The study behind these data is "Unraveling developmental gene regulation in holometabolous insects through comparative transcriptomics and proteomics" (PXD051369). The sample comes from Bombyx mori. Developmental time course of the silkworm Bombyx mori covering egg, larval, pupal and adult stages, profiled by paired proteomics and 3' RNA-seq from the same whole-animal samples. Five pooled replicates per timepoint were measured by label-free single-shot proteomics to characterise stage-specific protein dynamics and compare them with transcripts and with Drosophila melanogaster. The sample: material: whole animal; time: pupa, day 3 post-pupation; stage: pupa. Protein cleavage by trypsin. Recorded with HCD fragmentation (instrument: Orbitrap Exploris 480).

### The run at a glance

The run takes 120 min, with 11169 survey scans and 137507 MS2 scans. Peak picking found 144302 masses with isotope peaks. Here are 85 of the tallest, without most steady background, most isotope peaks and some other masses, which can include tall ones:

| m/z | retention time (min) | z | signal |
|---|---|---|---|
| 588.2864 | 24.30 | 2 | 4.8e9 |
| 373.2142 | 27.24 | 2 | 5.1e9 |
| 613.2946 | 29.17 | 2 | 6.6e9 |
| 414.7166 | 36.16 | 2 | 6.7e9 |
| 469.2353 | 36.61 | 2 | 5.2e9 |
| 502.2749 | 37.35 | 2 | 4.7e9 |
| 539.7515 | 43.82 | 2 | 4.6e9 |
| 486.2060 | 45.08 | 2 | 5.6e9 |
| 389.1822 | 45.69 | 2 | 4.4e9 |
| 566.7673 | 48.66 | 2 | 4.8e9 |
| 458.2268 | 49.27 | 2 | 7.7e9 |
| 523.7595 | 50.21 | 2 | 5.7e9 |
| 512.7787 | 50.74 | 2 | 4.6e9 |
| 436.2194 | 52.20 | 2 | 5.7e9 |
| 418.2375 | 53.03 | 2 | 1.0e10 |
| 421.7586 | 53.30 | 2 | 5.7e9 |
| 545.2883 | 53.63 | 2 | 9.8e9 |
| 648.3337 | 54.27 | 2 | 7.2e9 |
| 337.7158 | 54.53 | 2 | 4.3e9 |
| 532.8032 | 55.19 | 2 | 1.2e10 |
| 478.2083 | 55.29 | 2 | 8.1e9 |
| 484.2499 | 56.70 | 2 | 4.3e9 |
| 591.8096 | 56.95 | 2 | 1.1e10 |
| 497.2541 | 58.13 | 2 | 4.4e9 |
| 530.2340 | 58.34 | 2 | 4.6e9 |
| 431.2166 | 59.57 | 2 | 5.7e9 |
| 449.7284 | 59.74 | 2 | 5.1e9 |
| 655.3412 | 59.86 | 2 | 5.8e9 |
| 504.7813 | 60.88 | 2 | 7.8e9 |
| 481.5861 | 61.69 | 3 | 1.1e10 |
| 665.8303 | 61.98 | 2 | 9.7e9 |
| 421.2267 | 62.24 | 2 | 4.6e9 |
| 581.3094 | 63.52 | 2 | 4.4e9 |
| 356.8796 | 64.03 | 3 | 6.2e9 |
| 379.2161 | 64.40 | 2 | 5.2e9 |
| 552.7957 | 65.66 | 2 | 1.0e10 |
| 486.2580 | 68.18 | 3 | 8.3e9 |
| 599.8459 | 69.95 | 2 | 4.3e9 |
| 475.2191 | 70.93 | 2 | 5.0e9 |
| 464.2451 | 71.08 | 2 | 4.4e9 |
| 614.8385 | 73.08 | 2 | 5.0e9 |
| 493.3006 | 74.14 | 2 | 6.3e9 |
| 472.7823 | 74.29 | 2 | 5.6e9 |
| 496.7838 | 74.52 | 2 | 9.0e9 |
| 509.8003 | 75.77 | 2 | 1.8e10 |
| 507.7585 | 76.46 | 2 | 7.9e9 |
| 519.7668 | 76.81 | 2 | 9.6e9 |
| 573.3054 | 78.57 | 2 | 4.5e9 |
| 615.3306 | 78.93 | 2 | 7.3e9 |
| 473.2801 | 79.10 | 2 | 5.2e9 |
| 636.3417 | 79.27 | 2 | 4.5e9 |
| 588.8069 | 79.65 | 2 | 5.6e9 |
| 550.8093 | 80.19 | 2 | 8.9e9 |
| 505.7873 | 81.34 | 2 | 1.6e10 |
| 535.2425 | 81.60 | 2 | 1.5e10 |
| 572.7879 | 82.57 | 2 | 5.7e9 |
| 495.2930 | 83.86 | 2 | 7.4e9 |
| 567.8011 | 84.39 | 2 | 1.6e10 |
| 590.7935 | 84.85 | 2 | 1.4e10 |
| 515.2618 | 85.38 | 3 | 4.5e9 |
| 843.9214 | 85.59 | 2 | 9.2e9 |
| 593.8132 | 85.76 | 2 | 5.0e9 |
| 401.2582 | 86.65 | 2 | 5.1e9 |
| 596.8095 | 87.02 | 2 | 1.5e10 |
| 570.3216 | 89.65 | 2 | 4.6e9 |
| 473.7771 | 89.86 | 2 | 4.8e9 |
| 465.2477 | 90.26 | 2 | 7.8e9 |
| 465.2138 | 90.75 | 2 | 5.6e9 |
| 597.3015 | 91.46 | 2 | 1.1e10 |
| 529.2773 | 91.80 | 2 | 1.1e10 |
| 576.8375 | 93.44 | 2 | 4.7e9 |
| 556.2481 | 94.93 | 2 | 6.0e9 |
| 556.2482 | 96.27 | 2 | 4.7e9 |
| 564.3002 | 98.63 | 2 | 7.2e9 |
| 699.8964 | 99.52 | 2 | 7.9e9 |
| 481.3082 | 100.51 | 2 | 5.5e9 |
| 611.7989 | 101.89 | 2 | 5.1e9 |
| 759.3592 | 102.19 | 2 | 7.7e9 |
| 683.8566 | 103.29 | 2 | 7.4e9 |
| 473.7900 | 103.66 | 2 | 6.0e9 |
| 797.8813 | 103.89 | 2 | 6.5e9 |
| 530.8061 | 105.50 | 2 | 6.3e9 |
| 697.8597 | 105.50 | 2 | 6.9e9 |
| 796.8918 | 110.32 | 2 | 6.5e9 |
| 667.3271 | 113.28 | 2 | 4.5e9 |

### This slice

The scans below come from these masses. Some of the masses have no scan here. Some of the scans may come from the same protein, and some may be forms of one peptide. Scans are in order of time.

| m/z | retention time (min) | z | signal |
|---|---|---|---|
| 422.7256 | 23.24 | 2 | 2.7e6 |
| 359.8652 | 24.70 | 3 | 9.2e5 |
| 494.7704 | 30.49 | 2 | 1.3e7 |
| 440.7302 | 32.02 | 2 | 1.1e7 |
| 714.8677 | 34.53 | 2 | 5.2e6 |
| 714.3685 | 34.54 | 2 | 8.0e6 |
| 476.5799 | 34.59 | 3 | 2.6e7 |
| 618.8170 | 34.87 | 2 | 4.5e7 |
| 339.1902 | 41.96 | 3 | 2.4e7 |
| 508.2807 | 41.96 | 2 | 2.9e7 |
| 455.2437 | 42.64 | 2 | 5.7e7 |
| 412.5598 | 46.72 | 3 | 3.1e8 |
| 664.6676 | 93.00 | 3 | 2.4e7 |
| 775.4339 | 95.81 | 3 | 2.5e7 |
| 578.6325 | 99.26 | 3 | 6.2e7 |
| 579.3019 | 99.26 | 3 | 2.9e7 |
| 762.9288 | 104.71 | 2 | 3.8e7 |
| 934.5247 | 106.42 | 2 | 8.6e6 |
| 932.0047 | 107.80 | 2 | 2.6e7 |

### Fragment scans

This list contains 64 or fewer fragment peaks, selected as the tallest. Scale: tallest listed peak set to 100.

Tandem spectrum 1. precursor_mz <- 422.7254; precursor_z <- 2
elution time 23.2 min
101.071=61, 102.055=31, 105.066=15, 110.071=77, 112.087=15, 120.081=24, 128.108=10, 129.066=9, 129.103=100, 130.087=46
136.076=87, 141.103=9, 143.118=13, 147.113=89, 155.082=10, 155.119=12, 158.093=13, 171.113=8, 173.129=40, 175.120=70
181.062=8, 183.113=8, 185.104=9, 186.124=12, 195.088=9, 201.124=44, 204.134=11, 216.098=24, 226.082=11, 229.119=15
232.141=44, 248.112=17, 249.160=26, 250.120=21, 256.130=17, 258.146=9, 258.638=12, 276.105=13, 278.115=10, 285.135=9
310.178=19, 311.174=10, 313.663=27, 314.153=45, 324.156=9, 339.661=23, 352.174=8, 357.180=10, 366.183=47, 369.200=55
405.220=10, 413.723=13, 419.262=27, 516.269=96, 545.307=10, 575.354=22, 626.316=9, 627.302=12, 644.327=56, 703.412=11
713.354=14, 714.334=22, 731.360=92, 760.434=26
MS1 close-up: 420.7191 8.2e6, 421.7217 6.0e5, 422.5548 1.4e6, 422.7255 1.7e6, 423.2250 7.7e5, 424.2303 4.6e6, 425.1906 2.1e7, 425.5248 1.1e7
Possible sequences:
#1 LSQFHGR (99%)
Source protein: Aminotransferase class I/classII large domain-containing protein (A0A8R2DNV7)
What each peak is: 101.071 imm. Q, 110.071 imm. H, 112.087 imm. R-NH3, 120.081 imm. F, 158.093 y1-NH3, 173.129 a2, 175.120 y1, 183.113 b2-H2O, 195.088 internal HG, 201.124 b2, 216.098 internal SQ, 232.141 y2, 258.638 y4²⁺, 285.135 internal FH, 311.174 b3-H2O, 314.153 y5-NH3²⁺, 352.174 y3-NH3, 357.180 y6-H2O²⁺, 366.183 y6²⁺, 369.200 y3, 413.723 prec-H2O²⁺, 516.269 y4, 627.302 y5-NH3, 644.327 y5, 713.354 y6-H2O, 714.334 y6-NH3, 731.360 y6

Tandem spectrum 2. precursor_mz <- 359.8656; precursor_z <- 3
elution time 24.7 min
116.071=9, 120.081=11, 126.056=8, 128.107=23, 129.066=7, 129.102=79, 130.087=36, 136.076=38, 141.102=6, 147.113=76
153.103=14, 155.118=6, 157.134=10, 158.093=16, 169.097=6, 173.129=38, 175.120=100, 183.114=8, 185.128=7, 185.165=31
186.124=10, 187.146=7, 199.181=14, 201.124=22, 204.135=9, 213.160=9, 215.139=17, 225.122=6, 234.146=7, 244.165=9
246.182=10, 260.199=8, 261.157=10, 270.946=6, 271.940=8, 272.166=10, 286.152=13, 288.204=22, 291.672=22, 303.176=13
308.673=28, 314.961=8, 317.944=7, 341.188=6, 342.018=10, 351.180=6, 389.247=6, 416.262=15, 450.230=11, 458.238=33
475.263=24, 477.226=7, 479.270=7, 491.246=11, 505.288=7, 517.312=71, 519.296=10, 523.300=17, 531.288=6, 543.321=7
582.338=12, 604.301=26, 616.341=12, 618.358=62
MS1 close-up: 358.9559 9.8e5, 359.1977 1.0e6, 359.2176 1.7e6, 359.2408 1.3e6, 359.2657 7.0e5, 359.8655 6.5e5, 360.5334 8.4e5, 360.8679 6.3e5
Possible sequences:
#1 APRPTPPADR (65%)
#2 QYRDVQLR (15%)
Source protein: TLC domain-containing protein (A0A8R2GAK6), if the peptide is right
What each peak is (top candidate): 141.102 a2, 158.093 y1-NH3, 169.097 b2, 175.120 y1, 458.238 y4, 505.288 b5-H2O, 523.300 b5

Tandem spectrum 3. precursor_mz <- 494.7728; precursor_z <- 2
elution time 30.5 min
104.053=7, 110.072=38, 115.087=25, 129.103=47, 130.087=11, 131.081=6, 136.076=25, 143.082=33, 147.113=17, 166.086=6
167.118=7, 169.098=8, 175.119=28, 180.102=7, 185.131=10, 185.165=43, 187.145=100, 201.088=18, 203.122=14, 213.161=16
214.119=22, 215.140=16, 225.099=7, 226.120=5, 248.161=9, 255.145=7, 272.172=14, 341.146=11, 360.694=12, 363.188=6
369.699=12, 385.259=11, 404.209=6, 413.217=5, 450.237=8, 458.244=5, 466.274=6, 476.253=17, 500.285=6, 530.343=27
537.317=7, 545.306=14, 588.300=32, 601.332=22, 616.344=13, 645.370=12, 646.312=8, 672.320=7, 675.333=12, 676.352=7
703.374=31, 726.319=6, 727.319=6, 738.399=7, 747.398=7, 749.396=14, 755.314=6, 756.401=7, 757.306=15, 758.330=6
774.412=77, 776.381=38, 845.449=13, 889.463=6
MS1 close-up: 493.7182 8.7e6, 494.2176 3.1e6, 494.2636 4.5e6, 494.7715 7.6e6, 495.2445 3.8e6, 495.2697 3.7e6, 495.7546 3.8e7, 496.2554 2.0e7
Possible sequences:
#1 VLTSPQDTK (90%)
Source protein: Aminotransferase class I/classII large domain-containing protein (A0A8R2DNV7)
What each peak is: 129.103 y1-H2O, 130.087 y1-NH3, 147.113 y1, 185.165 a2, 213.161 b2, 248.161 y2, 363.188 y3, 588.300 y5, 675.333 y6, 776.381 y7, 889.463 y8

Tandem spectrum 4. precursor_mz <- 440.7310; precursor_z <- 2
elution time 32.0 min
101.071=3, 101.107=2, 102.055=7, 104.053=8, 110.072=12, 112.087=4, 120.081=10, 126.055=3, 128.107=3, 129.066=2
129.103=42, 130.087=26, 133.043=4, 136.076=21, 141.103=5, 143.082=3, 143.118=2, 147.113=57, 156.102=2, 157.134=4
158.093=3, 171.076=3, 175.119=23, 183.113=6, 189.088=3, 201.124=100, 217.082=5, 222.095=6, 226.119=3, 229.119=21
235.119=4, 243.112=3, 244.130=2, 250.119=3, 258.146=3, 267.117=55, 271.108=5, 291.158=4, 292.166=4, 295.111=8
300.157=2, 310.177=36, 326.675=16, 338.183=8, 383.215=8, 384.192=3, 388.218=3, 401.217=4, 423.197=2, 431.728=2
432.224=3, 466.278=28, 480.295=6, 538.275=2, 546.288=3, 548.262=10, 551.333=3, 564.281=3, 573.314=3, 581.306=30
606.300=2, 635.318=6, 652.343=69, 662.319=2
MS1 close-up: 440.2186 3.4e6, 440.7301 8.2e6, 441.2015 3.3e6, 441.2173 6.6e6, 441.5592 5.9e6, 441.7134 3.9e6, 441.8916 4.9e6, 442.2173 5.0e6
Possible sequences:
#1 DLADKYR (99%)
Source protein: Aminotransferase class I/classII large domain-containing protein (A0A8R2DNV7)
What each peak is: 101.107 imm. K, 112.087 imm. R-NH3, 136.076 imm. Y, 158.093 y1-NH3, 175.119 y1, 201.124 a2, 229.119 b2, 244.130 internal DK, 291.158 y4²⁺, 292.166 internal KY, 300.157 b3, 326.675 y5²⁺, 338.183 y2, 383.215 y6²⁺, 431.728 prec-H2O²⁺, 466.278 y3, 564.281 y4-NH3, 581.306 y4, 635.318 y5-NH3, 652.343 y5

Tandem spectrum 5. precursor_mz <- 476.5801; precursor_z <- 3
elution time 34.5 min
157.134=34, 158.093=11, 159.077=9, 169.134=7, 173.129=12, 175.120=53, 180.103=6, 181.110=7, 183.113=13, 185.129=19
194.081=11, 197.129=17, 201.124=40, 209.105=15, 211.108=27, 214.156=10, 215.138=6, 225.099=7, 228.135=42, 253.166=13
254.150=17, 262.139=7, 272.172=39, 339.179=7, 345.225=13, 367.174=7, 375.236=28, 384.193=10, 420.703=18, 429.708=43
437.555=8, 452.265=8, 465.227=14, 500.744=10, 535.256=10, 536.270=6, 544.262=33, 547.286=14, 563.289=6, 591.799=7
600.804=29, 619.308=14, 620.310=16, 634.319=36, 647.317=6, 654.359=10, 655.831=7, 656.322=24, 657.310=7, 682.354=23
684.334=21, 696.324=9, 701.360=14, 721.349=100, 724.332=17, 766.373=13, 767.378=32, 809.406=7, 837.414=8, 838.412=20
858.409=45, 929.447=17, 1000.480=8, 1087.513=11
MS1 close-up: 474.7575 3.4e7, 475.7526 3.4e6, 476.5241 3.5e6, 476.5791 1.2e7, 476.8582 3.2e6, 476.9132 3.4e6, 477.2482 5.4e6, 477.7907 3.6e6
Possible sequences:
#1 VQLSAAHSSGDVTR (99%)
Source protein: Aminotransferase class I/classII large domain-containing protein (A0A8R2DNV7)
What each peak is: 158.093 y1-NH3, 159.077 internal SA, 173.129 internal LS-CO, 175.120 y1, 181.110 internal AH-CO, 183.113 internal LS-H2O, 201.124 internal LS, 209.105 internal AH, 211.108 b2-NH3, 225.099 internal HS, 228.135 b2, 367.174 internal SAAH, 375.236 y3, 420.703 y8-H2O²⁺, 429.708 y8²⁺, 465.227 y9²⁺, 500.744 y10²⁺, 535.256 y11-H2O²⁺, 544.262 y11²⁺, 547.286 y5, 591.799 y12-H2O²⁺, 600.804 y12²⁺, 634.319 y6, 655.831 y13-H2O²⁺, 656.322 y13-NH3²⁺, 721.349 y7, 858.409 y8, 929.447 y9, 1000.480 y10, 1087.513 y11

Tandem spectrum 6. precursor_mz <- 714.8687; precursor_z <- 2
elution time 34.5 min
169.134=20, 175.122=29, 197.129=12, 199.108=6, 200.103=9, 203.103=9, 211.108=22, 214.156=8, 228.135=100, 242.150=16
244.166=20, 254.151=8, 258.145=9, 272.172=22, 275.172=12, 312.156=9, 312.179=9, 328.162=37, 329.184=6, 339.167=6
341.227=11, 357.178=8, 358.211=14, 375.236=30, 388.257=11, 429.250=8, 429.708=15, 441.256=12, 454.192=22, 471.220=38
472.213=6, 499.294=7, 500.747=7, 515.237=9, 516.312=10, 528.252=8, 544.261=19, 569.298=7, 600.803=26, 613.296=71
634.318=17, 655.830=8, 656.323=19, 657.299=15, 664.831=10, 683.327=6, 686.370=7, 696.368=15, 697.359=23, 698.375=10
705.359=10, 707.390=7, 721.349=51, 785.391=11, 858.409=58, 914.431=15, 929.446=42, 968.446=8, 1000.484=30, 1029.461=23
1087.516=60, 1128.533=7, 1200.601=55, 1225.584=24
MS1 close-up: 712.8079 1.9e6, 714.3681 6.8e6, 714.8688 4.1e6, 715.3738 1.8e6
Possible sequences:
#1 VQLSAAHSSGDVTR at M+1 (99%)
Source protein: Aminotransferase class I/classII large domain-containing protein (A0A8R2DNV7)
What each peak is: 175.122 y1, 211.108 b2-NH3, 214.156 internal QL-CO, 228.135 b2, 242.150 internal QL, 329.184 internal QLS, 358.211 y3-NH3, 375.236 y3, 429.708 y8²⁺, 499.294 b5, 500.747 y10²⁺, 544.261 y11²⁺, 600.803 y12²⁺, 634.318 y6, 655.830 y13-H2O²⁺, 656.323 y13-NH3²⁺, 664.831 y13²⁺, 705.359 prec-H2O²⁺, 707.390 b7, 721.349 y7, 858.409 y8, 929.446 y9, 1000.484 y10, 1087.516 y11, 1200.601 y12

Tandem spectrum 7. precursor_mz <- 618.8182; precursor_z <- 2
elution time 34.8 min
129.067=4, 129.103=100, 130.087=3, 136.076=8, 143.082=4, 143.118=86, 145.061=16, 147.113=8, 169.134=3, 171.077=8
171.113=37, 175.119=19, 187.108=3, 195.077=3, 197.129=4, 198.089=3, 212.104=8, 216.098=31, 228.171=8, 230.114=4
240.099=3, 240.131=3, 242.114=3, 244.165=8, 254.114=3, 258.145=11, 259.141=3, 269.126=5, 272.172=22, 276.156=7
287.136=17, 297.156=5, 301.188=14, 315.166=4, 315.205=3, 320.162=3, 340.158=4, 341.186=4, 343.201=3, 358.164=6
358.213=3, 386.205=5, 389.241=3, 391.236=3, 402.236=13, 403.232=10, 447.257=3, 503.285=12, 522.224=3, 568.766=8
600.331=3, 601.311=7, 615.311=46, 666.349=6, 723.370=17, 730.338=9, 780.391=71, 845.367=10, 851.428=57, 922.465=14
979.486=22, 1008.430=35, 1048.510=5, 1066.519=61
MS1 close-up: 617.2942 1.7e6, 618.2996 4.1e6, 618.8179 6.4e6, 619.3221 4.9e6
Possible sequences:
#1 AVSGAAGGYTTGPK (99%)
Source protein: Aminotransferase class I/classII large domain-containing protein (A0A8R2DNV7)
What each peak is: 129.067 internal GA, 129.103 y1-H2O, 130.087 y1-NH3, 136.076 imm. Y, 143.082 internal AA, 143.118 a2, 145.061 internal SG, 147.113 y1, 171.113 b2, 187.108 internal VS, 198.089 internal SGA-H2O, 216.098 internal SGA, 244.165 y2, 258.145 b3, 287.136 internal SGAA, 297.156 b4-H2O, 301.188 y3, 315.166 b4, 386.205 b5, 402.236 y4, 503.285 y5, 666.349 y6, 723.370 y7, 780.391 y8, 851.428 y9, 922.465 y10, 979.486 y11, 1048.510 y12-H2O, 1066.519 y12
Looks chimeric with: VKYDDPDVER, charge 2, m/z 618.30; its peaks: 175.119 y1, 228.171 b2, 391.236 b3, 403.232 y3, 615.311 y5, 730.338 y6, 845.367 y7, 1008.430 y8

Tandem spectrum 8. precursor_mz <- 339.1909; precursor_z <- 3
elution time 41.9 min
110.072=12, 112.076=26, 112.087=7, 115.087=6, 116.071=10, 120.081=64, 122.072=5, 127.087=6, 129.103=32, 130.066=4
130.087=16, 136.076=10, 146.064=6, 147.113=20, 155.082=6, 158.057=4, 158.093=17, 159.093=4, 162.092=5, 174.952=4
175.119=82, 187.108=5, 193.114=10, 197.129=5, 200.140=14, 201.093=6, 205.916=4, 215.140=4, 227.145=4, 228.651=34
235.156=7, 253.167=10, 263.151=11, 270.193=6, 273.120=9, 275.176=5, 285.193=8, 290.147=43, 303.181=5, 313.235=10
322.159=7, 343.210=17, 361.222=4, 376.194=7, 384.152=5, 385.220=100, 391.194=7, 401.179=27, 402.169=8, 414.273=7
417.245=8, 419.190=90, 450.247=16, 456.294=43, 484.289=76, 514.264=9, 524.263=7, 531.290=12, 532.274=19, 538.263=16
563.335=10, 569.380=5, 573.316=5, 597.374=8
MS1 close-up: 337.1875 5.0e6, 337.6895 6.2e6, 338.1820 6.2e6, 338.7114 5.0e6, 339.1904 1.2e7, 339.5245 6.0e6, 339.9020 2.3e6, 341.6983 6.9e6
Possible sequences:
#1 LRDVLEDR (99%)
Source protein: Aminotransferase class I/classII large domain-containing protein (A0A8R2DNV7)
What each peak is: 112.087 imm. R-NH3, 127.087 b2-NH3²⁺, 158.093 y1-NH3, 175.119 y1, 193.114 b3²⁺, 201.093 y3-H2O²⁺, 253.167 b2-NH3, 270.193 b2, 273.120 y2-NH3, 290.147 y2, 385.220 b3, 401.179 y3-H2O, 419.190 y3, 456.294 a4, 484.289 b4, 514.264 y4-H2O, 532.274 y4, 569.380 a5, 597.374 b5

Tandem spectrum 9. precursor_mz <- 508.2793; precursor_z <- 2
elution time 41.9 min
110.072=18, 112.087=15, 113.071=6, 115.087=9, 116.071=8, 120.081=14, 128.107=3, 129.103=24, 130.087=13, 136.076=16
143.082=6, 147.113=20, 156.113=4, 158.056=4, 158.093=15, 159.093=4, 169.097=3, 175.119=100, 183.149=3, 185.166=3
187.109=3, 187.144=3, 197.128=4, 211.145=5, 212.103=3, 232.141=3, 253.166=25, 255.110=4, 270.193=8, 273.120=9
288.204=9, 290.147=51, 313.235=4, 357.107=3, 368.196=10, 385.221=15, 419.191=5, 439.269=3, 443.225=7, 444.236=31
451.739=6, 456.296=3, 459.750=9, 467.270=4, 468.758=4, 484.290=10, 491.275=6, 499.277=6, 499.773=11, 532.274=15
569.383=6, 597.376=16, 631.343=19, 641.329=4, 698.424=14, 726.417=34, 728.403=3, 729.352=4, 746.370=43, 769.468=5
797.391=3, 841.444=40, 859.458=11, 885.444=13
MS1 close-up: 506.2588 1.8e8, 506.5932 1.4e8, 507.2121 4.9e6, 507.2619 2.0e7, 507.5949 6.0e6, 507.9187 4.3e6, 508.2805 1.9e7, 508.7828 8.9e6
The same neutral mass as scan 8, at another charge and at about the same time. Shared peaks include scan 8's b2, b3, b4, b5, y1, y2, y3 and y4.
Possible sequences:
#1 LRDVLEDR (99%)
Source protein: Aminotransferase class I/classII large domain-containing protein (A0A8R2DNV7)
What each peak is: 112.087 imm. R-NH3, 158.093 y1-NH3, 175.119 y1, 253.166 b2-NH3, 270.193 b2, 273.120 y2-NH3, 290.147 y2, 368.196 b3-NH3, 385.221 b3, 419.191 y3, 443.225 y7-NH3²⁺, 451.739 y7²⁺, 456.296 a4, 484.290 b4, 499.277 prec-H2O²⁺, 499.773 prec-NH3²⁺, 532.274 y4, 597.376 b5, 631.343 y5, 698.424 a6, 726.417 b6, 746.370 y6, 841.444 b7, 885.444 y7-NH3

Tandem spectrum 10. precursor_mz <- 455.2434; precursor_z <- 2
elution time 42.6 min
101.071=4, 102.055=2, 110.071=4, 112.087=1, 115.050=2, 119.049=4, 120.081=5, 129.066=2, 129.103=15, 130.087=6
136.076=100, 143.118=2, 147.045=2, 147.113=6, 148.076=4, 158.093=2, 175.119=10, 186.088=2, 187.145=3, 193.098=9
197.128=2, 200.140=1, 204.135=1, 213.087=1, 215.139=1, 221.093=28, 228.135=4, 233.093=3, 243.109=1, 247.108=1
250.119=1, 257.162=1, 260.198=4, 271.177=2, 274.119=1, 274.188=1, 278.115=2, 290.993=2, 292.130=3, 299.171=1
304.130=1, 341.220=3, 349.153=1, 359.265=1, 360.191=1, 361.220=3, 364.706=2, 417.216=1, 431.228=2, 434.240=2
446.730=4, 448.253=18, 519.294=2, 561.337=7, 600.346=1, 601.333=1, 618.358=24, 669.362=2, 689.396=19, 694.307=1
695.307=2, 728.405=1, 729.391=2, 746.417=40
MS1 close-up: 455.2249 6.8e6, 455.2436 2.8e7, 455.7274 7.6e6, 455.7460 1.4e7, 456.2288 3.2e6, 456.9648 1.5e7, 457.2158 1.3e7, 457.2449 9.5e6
Possible sequences:
#1 YGAGLSSVR (99%)
Source protein: Aminotransferase class I/classII large domain-containing protein (A0A8R2DNV7)
What each peak is: 101.071 internal GA-CO, 112.087 imm. R-NH3, 129.066 internal GA, 136.076 imm. Y, 158.093 y1-NH3, 175.119 y1, 186.088 internal GAG, 193.098 a2, 221.093 b2, 257.162 y2-NH3, 274.119 b3-H2O, 274.188 y2, 292.130 b3, 299.171 internal GAGL, 349.153 b4, 361.220 y3, 364.706 y8-H2O²⁺, 431.228 y4-NH3, 446.730 prec-NH3²⁺, 448.253 y4, 561.337 y5, 600.346 y6-H2O, 601.333 y6-NH3, 618.358 y6, 689.396 y7, 728.405 y8-H2O, 729.391 y8-NH3, 746.417 y8

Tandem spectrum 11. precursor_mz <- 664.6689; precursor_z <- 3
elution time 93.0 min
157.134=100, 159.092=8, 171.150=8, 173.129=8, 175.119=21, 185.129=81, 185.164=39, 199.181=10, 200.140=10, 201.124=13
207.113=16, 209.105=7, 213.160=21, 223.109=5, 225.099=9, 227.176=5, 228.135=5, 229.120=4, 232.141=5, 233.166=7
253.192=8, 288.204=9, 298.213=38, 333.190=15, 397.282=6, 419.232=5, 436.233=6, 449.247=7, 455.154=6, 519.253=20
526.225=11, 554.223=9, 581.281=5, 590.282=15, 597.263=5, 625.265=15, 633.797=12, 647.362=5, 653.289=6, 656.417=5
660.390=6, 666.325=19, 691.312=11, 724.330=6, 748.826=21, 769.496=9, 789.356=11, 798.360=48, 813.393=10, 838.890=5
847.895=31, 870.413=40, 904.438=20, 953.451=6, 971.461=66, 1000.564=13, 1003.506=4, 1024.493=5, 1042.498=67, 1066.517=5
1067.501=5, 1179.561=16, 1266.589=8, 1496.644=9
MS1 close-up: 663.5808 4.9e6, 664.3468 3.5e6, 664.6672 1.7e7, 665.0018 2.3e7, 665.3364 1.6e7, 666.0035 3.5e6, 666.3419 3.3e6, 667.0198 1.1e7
Possible sequences:
#1 ALLVVDDSHATGFFGETGR (99%)
Source protein: Aminotransferase class I/classII large domain-containing protein (A0A8R2DNV7)
What each peak is: 157.134 a2, 175.119 y1, 185.129 b2, 185.164 internal LV-CO, 199.181 internal LL-CO, 209.105 internal HA, 213.160 internal LV, 223.109 y4-NH3²⁺, 225.099 internal SH, 227.176 internal LL, 232.141 y2, 298.213 b3, 333.190 y3, 397.282 b4, 455.154 internal DDSH, 519.253 y5, 581.281 y11-H2O²⁺, 590.282 y11²⁺, 633.797 y12²⁺, 666.325 y6, 691.312 y13²⁺, 748.826 y14²⁺, 789.356 y15-H2O²⁺, 798.360 y15²⁺, 813.393 y7, 838.890 y16-H2O²⁺, 847.895 y16²⁺, 870.413 y8, 904.438 y17²⁺, 953.451 y9-H2O, 971.461 y9, 1024.493 y10-H2O, 1042.498 y10, 1179.561 y11, 1266.589 y12, 1496.644 y14

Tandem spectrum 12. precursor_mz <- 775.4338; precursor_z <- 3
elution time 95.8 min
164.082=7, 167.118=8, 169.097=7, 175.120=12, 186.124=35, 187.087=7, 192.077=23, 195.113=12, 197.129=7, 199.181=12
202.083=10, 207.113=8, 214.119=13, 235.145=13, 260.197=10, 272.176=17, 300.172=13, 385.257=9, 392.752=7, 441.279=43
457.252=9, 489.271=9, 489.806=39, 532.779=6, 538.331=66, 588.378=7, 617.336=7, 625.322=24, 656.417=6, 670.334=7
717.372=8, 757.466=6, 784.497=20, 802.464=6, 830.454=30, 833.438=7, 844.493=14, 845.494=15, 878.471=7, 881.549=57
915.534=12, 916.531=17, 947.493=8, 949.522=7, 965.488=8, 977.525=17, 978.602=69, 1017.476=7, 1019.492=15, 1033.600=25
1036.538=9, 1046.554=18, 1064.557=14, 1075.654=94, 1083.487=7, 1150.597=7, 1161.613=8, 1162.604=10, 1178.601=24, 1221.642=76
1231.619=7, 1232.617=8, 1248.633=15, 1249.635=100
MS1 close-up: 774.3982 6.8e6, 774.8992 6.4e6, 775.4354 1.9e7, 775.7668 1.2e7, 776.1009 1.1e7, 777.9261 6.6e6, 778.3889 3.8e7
Possible sequences:
#1 NVSRPYLFSNAPPPPVVAASLK (99%)
Source protein: Aminotransferase class I/classII large domain-containing protein (A0A8R2DNV7)
What each peak is: 167.118 internal PP-CO, 169.097 internal AP, 186.124 a2, 195.113 internal PP, 197.129 internal PV, 202.083 internal SN, 214.119 b2, 260.197 y2, 392.752 y8²⁺, 441.279 y9²⁺, 457.252 b4, 489.271 b8²⁺, 489.806 y10²⁺, 532.779 b9²⁺, 538.331 y11²⁺, 588.378 y6, 625.322 b11²⁺, 717.372 b6, 784.497 y8, 802.464 a7, 830.454 b7, 881.549 y9, 977.525 b8, 978.602 y10, 1046.554 b9-H2O, 1064.557 b9, 1075.654 y11, 1178.601 b10, 1221.642 a11, 1231.619 b11-H2O, 1232.617 b11-NH3, 1249.635 b11
Looks chimeric with: LWSDMASTGTLPLR, charge 2, m/z 774.40; its peaks: 175.120 y1, 300.172 b2, 385.257 y3, 844.493 y8, 915.534 y9, 1248.633 y12

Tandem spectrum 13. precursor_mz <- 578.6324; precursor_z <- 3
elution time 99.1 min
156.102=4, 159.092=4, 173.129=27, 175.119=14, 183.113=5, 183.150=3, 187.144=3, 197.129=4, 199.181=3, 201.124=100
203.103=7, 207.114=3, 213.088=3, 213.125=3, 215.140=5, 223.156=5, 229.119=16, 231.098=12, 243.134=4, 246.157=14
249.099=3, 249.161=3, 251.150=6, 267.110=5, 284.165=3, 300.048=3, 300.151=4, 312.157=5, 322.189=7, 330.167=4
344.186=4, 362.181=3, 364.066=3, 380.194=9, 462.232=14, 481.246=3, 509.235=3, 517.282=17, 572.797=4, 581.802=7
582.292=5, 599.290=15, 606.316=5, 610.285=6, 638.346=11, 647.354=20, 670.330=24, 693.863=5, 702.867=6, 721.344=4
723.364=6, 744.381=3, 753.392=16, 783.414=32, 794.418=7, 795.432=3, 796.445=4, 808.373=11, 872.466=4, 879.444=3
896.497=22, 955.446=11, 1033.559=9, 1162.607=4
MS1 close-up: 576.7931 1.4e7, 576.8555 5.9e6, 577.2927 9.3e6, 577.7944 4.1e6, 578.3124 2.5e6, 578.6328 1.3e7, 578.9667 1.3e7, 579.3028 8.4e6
Possible sequences:
#1 DLTELEHLLAHSEAR (99%)
Source protein: Aminotransferase class I/classII large domain-containing protein (A0A8R2DNV7)
What each peak is: 175.119 y1, 187.144 internal LT-CO, 197.129 internal LT-H2O, 201.124 a2, 203.103 internal TE-CO, 213.088 internal TE-H2O, 215.140 internal LT, 223.156 internal HL-CO, 229.119 b2, 231.098 internal TE, 243.134 internal EL, 246.157 y2, 249.099 internal EH-H2O, 251.150 internal HL, 267.110 internal EH, 300.151 y5²⁺, 312.157 b3-H2O, 322.189 internal LAH, 330.167 b3, 362.181 internal LEH-H2O, 380.194 internal LEH, 462.232 y4, 509.235 internal ELEH, 517.282 y9²⁺, 572.797 y10-H2O²⁺, 581.802 y10²⁺, 599.290 y5, 638.346 y11²⁺, 670.330 y6, 693.863 y12-H2O²⁺, 702.867 y12²⁺, 744.381 y13-H2O²⁺, 753.392 y13²⁺, 783.414 y7, 896.497 y8, 1033.559 y9, 1162.607 y10

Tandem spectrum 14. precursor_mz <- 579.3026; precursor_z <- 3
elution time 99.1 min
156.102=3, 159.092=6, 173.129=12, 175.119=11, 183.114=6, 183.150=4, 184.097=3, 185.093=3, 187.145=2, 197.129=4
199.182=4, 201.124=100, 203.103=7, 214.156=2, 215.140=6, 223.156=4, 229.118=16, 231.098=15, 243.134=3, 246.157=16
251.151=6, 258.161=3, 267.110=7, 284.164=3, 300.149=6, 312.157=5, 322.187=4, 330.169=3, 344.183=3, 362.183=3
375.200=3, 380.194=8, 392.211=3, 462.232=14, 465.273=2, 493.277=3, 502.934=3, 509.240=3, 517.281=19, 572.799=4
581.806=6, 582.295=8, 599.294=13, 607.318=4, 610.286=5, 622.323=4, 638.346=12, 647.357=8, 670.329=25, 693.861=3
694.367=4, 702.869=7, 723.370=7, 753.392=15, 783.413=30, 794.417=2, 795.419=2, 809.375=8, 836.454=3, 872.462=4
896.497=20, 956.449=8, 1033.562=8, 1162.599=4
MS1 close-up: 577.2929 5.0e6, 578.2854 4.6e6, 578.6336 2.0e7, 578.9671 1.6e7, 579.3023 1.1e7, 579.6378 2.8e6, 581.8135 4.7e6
Possible sequences:
#1 DLTELEHLLAHSEAR at M+2 (99%)
Source protein: Aminotransferase class I/classII large domain-containing protein (A0A8R2DNV7)
What each peak is: 175.119 y1, 187.145 internal LT-CO, 197.129 internal LT-H2O, 201.124 a2, 203.103 internal TE-CO, 215.140 internal LT, 223.156 internal HL-CO, 229.118 b2, 231.098 internal TE, 243.134 internal EL, 246.157 y2, 251.151 internal HL, 267.110 internal EH, 300.149 y5²⁺, 312.157 b3-H2O, 322.187 internal LAH, 330.169 b3, 344.183 internal LTE, 362.183 internal LEH-H2O, 375.200 y3, 380.194 internal LEH, 392.211 y7²⁺, 462.232 y4, 493.277 internal LEHL, 509.240 internal ELEH, 517.281 y9²⁺, 572.799 y10-H2O²⁺, 581.806 y10²⁺, 599.294 y5, 638.346 y11²⁺, 670.329 y6, 693.861 y12-H2O²⁺, 694.367 y12-H2O²⁺ M+1, 702.869 y12²⁺, 753.392 y13²⁺, 783.413 y7, 896.497 y8, 1033.562 y9, 1162.599 y10

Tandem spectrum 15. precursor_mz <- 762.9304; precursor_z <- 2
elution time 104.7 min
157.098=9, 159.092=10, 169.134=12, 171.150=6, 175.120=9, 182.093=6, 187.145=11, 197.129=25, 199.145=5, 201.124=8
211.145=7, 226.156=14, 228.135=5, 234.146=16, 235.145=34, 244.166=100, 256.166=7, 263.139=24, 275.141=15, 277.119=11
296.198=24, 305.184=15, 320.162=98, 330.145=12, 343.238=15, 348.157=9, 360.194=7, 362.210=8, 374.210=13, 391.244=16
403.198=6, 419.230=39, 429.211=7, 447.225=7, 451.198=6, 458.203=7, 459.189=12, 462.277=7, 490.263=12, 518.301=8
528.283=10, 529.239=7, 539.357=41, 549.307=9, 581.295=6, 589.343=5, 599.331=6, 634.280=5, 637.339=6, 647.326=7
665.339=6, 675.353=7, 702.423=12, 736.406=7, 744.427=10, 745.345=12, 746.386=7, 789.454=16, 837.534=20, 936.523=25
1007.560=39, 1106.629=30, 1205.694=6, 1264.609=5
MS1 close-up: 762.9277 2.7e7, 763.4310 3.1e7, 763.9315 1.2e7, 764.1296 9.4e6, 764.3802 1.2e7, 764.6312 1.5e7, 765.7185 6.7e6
Possible sequences:
#1 GVYVVAFSYPVVPK (99%)
Source protein: Aminotransferase class I/classII large domain-containing protein (A0A8R2DNV7)
What each peak is: 157.098 b2, 169.134 internal PV-CO, 171.150 internal VV-CO, 197.129 internal PV, 199.145 internal VV, 226.156 y2-H2O, 235.145 internal VY-CO, 244.166 y2, 263.139 internal VY, 296.198 internal PVV, 320.162 b3, 330.145 internal SYP-H2O, 343.238 y3, 348.157 internal SYP, 360.194 internal YPV, 362.210 internal VYV, 419.230 b4, 447.225 internal SYPV, 518.301 b5, 539.357 y5, 702.423 y6, 736.406 b7, 789.454 y7, 936.523 y8, 1007.560 y9, 1106.629 y10, 1205.694 y11

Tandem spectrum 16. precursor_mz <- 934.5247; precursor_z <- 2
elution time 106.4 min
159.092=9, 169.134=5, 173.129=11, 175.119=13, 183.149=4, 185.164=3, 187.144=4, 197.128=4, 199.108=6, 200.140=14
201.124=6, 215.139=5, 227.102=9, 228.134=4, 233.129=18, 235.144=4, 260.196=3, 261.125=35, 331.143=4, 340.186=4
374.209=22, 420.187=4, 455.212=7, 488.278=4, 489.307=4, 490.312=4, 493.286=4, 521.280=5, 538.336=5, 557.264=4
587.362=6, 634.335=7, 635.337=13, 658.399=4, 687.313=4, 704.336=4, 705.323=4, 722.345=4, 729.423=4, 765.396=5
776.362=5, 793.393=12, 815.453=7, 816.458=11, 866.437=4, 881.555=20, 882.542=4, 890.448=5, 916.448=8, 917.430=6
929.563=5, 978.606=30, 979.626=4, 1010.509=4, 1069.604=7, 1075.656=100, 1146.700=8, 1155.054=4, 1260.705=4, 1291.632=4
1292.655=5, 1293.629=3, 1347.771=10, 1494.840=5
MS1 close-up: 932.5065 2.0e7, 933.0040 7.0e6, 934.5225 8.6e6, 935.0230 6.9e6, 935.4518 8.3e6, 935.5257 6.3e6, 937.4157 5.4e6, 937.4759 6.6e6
Compared with scan 12, the neutral mass is about 456.24 Da lighter. Shared peaks include that scan's y2, y9, y10, y11 and y11²⁺. Shifted by that mass: scan 12's b6 to 261.125 (b2 here), b7 to 374.209 (b3 here), b8 to 521.280 (b4 here), b11 to 793.393 (b7 here).
Possible sequences:
#1 PYLFSNAPPPPVVAASLK (99%)
Source protein: Aminotransferase class I/classII large domain-containing protein (A0A8R2DNV7)
What each peak is: 169.134 internal PV-CO, 173.129 internal SL-CO, 197.128 internal PV, 201.124 internal SL, 233.129 a2, 260.196 y2, 261.125 b2, 374.209 b3, 420.187 internal FSNA, 489.307 y5, 493.286 a4, 521.280 b4, 538.336 y11²⁺, 587.362 internal PPPPVV, 704.336 b6-H2O, 705.323 b6-NH3, 765.396 a7, 776.362 b7-NH3, 793.393 b7, 881.555 y9, 890.448 b8, 978.606 y10, 1075.656 y11, 1146.700 y12, 1347.771 y14, 1494.840 y15

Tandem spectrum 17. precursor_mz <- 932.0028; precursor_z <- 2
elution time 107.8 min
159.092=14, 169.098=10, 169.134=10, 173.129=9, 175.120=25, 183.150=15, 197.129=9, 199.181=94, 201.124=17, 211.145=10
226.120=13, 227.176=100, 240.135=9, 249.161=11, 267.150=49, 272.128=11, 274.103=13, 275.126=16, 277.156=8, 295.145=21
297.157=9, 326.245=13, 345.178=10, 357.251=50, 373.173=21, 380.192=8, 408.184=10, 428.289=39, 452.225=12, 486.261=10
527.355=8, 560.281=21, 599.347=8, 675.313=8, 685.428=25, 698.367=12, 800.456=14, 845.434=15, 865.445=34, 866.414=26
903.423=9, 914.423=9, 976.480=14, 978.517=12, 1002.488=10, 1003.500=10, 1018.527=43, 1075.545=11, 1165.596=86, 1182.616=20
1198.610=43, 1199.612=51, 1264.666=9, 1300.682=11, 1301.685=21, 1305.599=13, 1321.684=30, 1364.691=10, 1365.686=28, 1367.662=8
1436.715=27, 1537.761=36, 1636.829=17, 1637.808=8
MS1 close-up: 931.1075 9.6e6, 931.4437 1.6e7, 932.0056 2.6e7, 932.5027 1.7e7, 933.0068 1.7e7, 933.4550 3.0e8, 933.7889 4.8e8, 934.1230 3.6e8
Possible sequences:
#1 LIVTDGVFSMDGTVAPIK (99%)
Source protein: Aminotransferase class I/classII large domain-containing protein (A0A8R2DNV7)
What each peak is: 169.098 internal AP, 173.129 internal VT-CO, 183.150 internal PI-CO, 199.181 a2, 201.124 internal VT, 211.145 internal PI, 227.176 b2, 272.128 internal DGV, 274.103 internal TDG, 326.245 b3, 357.251 y3, 373.173 internal VTDG, 428.289 y4, 527.355 y5, 599.347 b6, 685.428 y7, 800.456 y8, 1018.527 y10, 1165.596 y11, 1264.666 y12, 1321.684 y13, 1436.715 y14, 1537.761 y15, 1636.829 y16

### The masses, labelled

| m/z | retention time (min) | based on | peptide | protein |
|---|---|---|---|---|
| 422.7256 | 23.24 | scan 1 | LSQFHGR | Aminotransferase class I/classII large domain-containing protein (A0A8R2DNV7) |
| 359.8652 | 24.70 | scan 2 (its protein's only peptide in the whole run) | APRPTPPADR (uncertain) | TLC domain-containing protein (A0A8R2GAK6), if the peptide is right (rests on one peptide) |
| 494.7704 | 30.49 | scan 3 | VLTSPQDTK | Aminotransferase class I/classII large domain-containing protein (A0A8R2DNV7) |
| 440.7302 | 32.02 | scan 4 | DLADKYR | Aminotransferase class I/classII large domain-containing protein (A0A8R2DNV7) |
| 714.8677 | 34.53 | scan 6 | VQLSAAHSSGDVTR at M+1 | Aminotransferase class I/classII large domain-containing protein (A0A8R2DNV7) |
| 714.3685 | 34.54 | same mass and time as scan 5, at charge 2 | VQLSAAHSSGDVTR | Aminotransferase class I/classII large domain-containing protein (A0A8R2DNV7) |
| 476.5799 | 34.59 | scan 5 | VQLSAAHSSGDVTR | Aminotransferase class I/classII large domain-containing protein (A0A8R2DNV7) |
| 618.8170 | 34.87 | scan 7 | AVSGAAGGYTTGPK | Aminotransferase class I/classII large domain-containing protein (A0A8R2DNV7) |
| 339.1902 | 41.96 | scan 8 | LRDVLEDR | Aminotransferase class I/classII large domain-containing protein (A0A8R2DNV7) |
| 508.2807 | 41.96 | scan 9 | LRDVLEDR | Aminotransferase class I/classII large domain-containing protein (A0A8R2DNV7) |
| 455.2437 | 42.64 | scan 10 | YGAGLSSVR | Aminotransferase class I/classII large domain-containing protein (A0A8R2DNV7) |
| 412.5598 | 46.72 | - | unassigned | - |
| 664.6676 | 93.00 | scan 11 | ALLVVDDSHATGFFGETGR | Aminotransferase class I/classII large domain-containing protein (A0A8R2DNV7) |
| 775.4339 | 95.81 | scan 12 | NVSRPYLFSNAPPPPVVAASLK | Aminotransferase class I/classII large domain-containing protein (A0A8R2DNV7) |
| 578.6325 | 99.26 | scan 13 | DLTELEHLLAHSEAR | Aminotransferase class I/classII large domain-containing protein (A0A8R2DNV7) |
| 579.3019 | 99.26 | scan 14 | DLTELEHLLAHSEAR at M+2 | Aminotransferase class I/classII large domain-containing protein (A0A8R2DNV7) |
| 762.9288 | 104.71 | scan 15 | GVYVVAFSYPVVPK | Aminotransferase class I/classII large domain-containing protein (A0A8R2DNV7) |
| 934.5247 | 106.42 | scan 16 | PYLFSNAPPPPVVAASLK | Aminotransferase class I/classII large domain-containing protein (A0A8R2DNV7) |
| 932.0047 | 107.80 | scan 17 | LIVTDGVFSMDGTVAPIK | Aminotransferase class I/classII large domain-containing protein (A0A8R2DNV7) |

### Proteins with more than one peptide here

- Scans 1, 3, 4, 5, 6, 7, 8, 9, 10, 11, 12, 13, 14, 15, 16 and 17: 13 peptides of Aminotransferase class I/classII large domain-containing protein (A0A8R2DNV7). These scans cover residues 34-41, 56-64, 102-110, 126-132, 187-201, 204-221, 225-250, 272-285, 293-314, 376-389 and 396-409 of its 426 residues.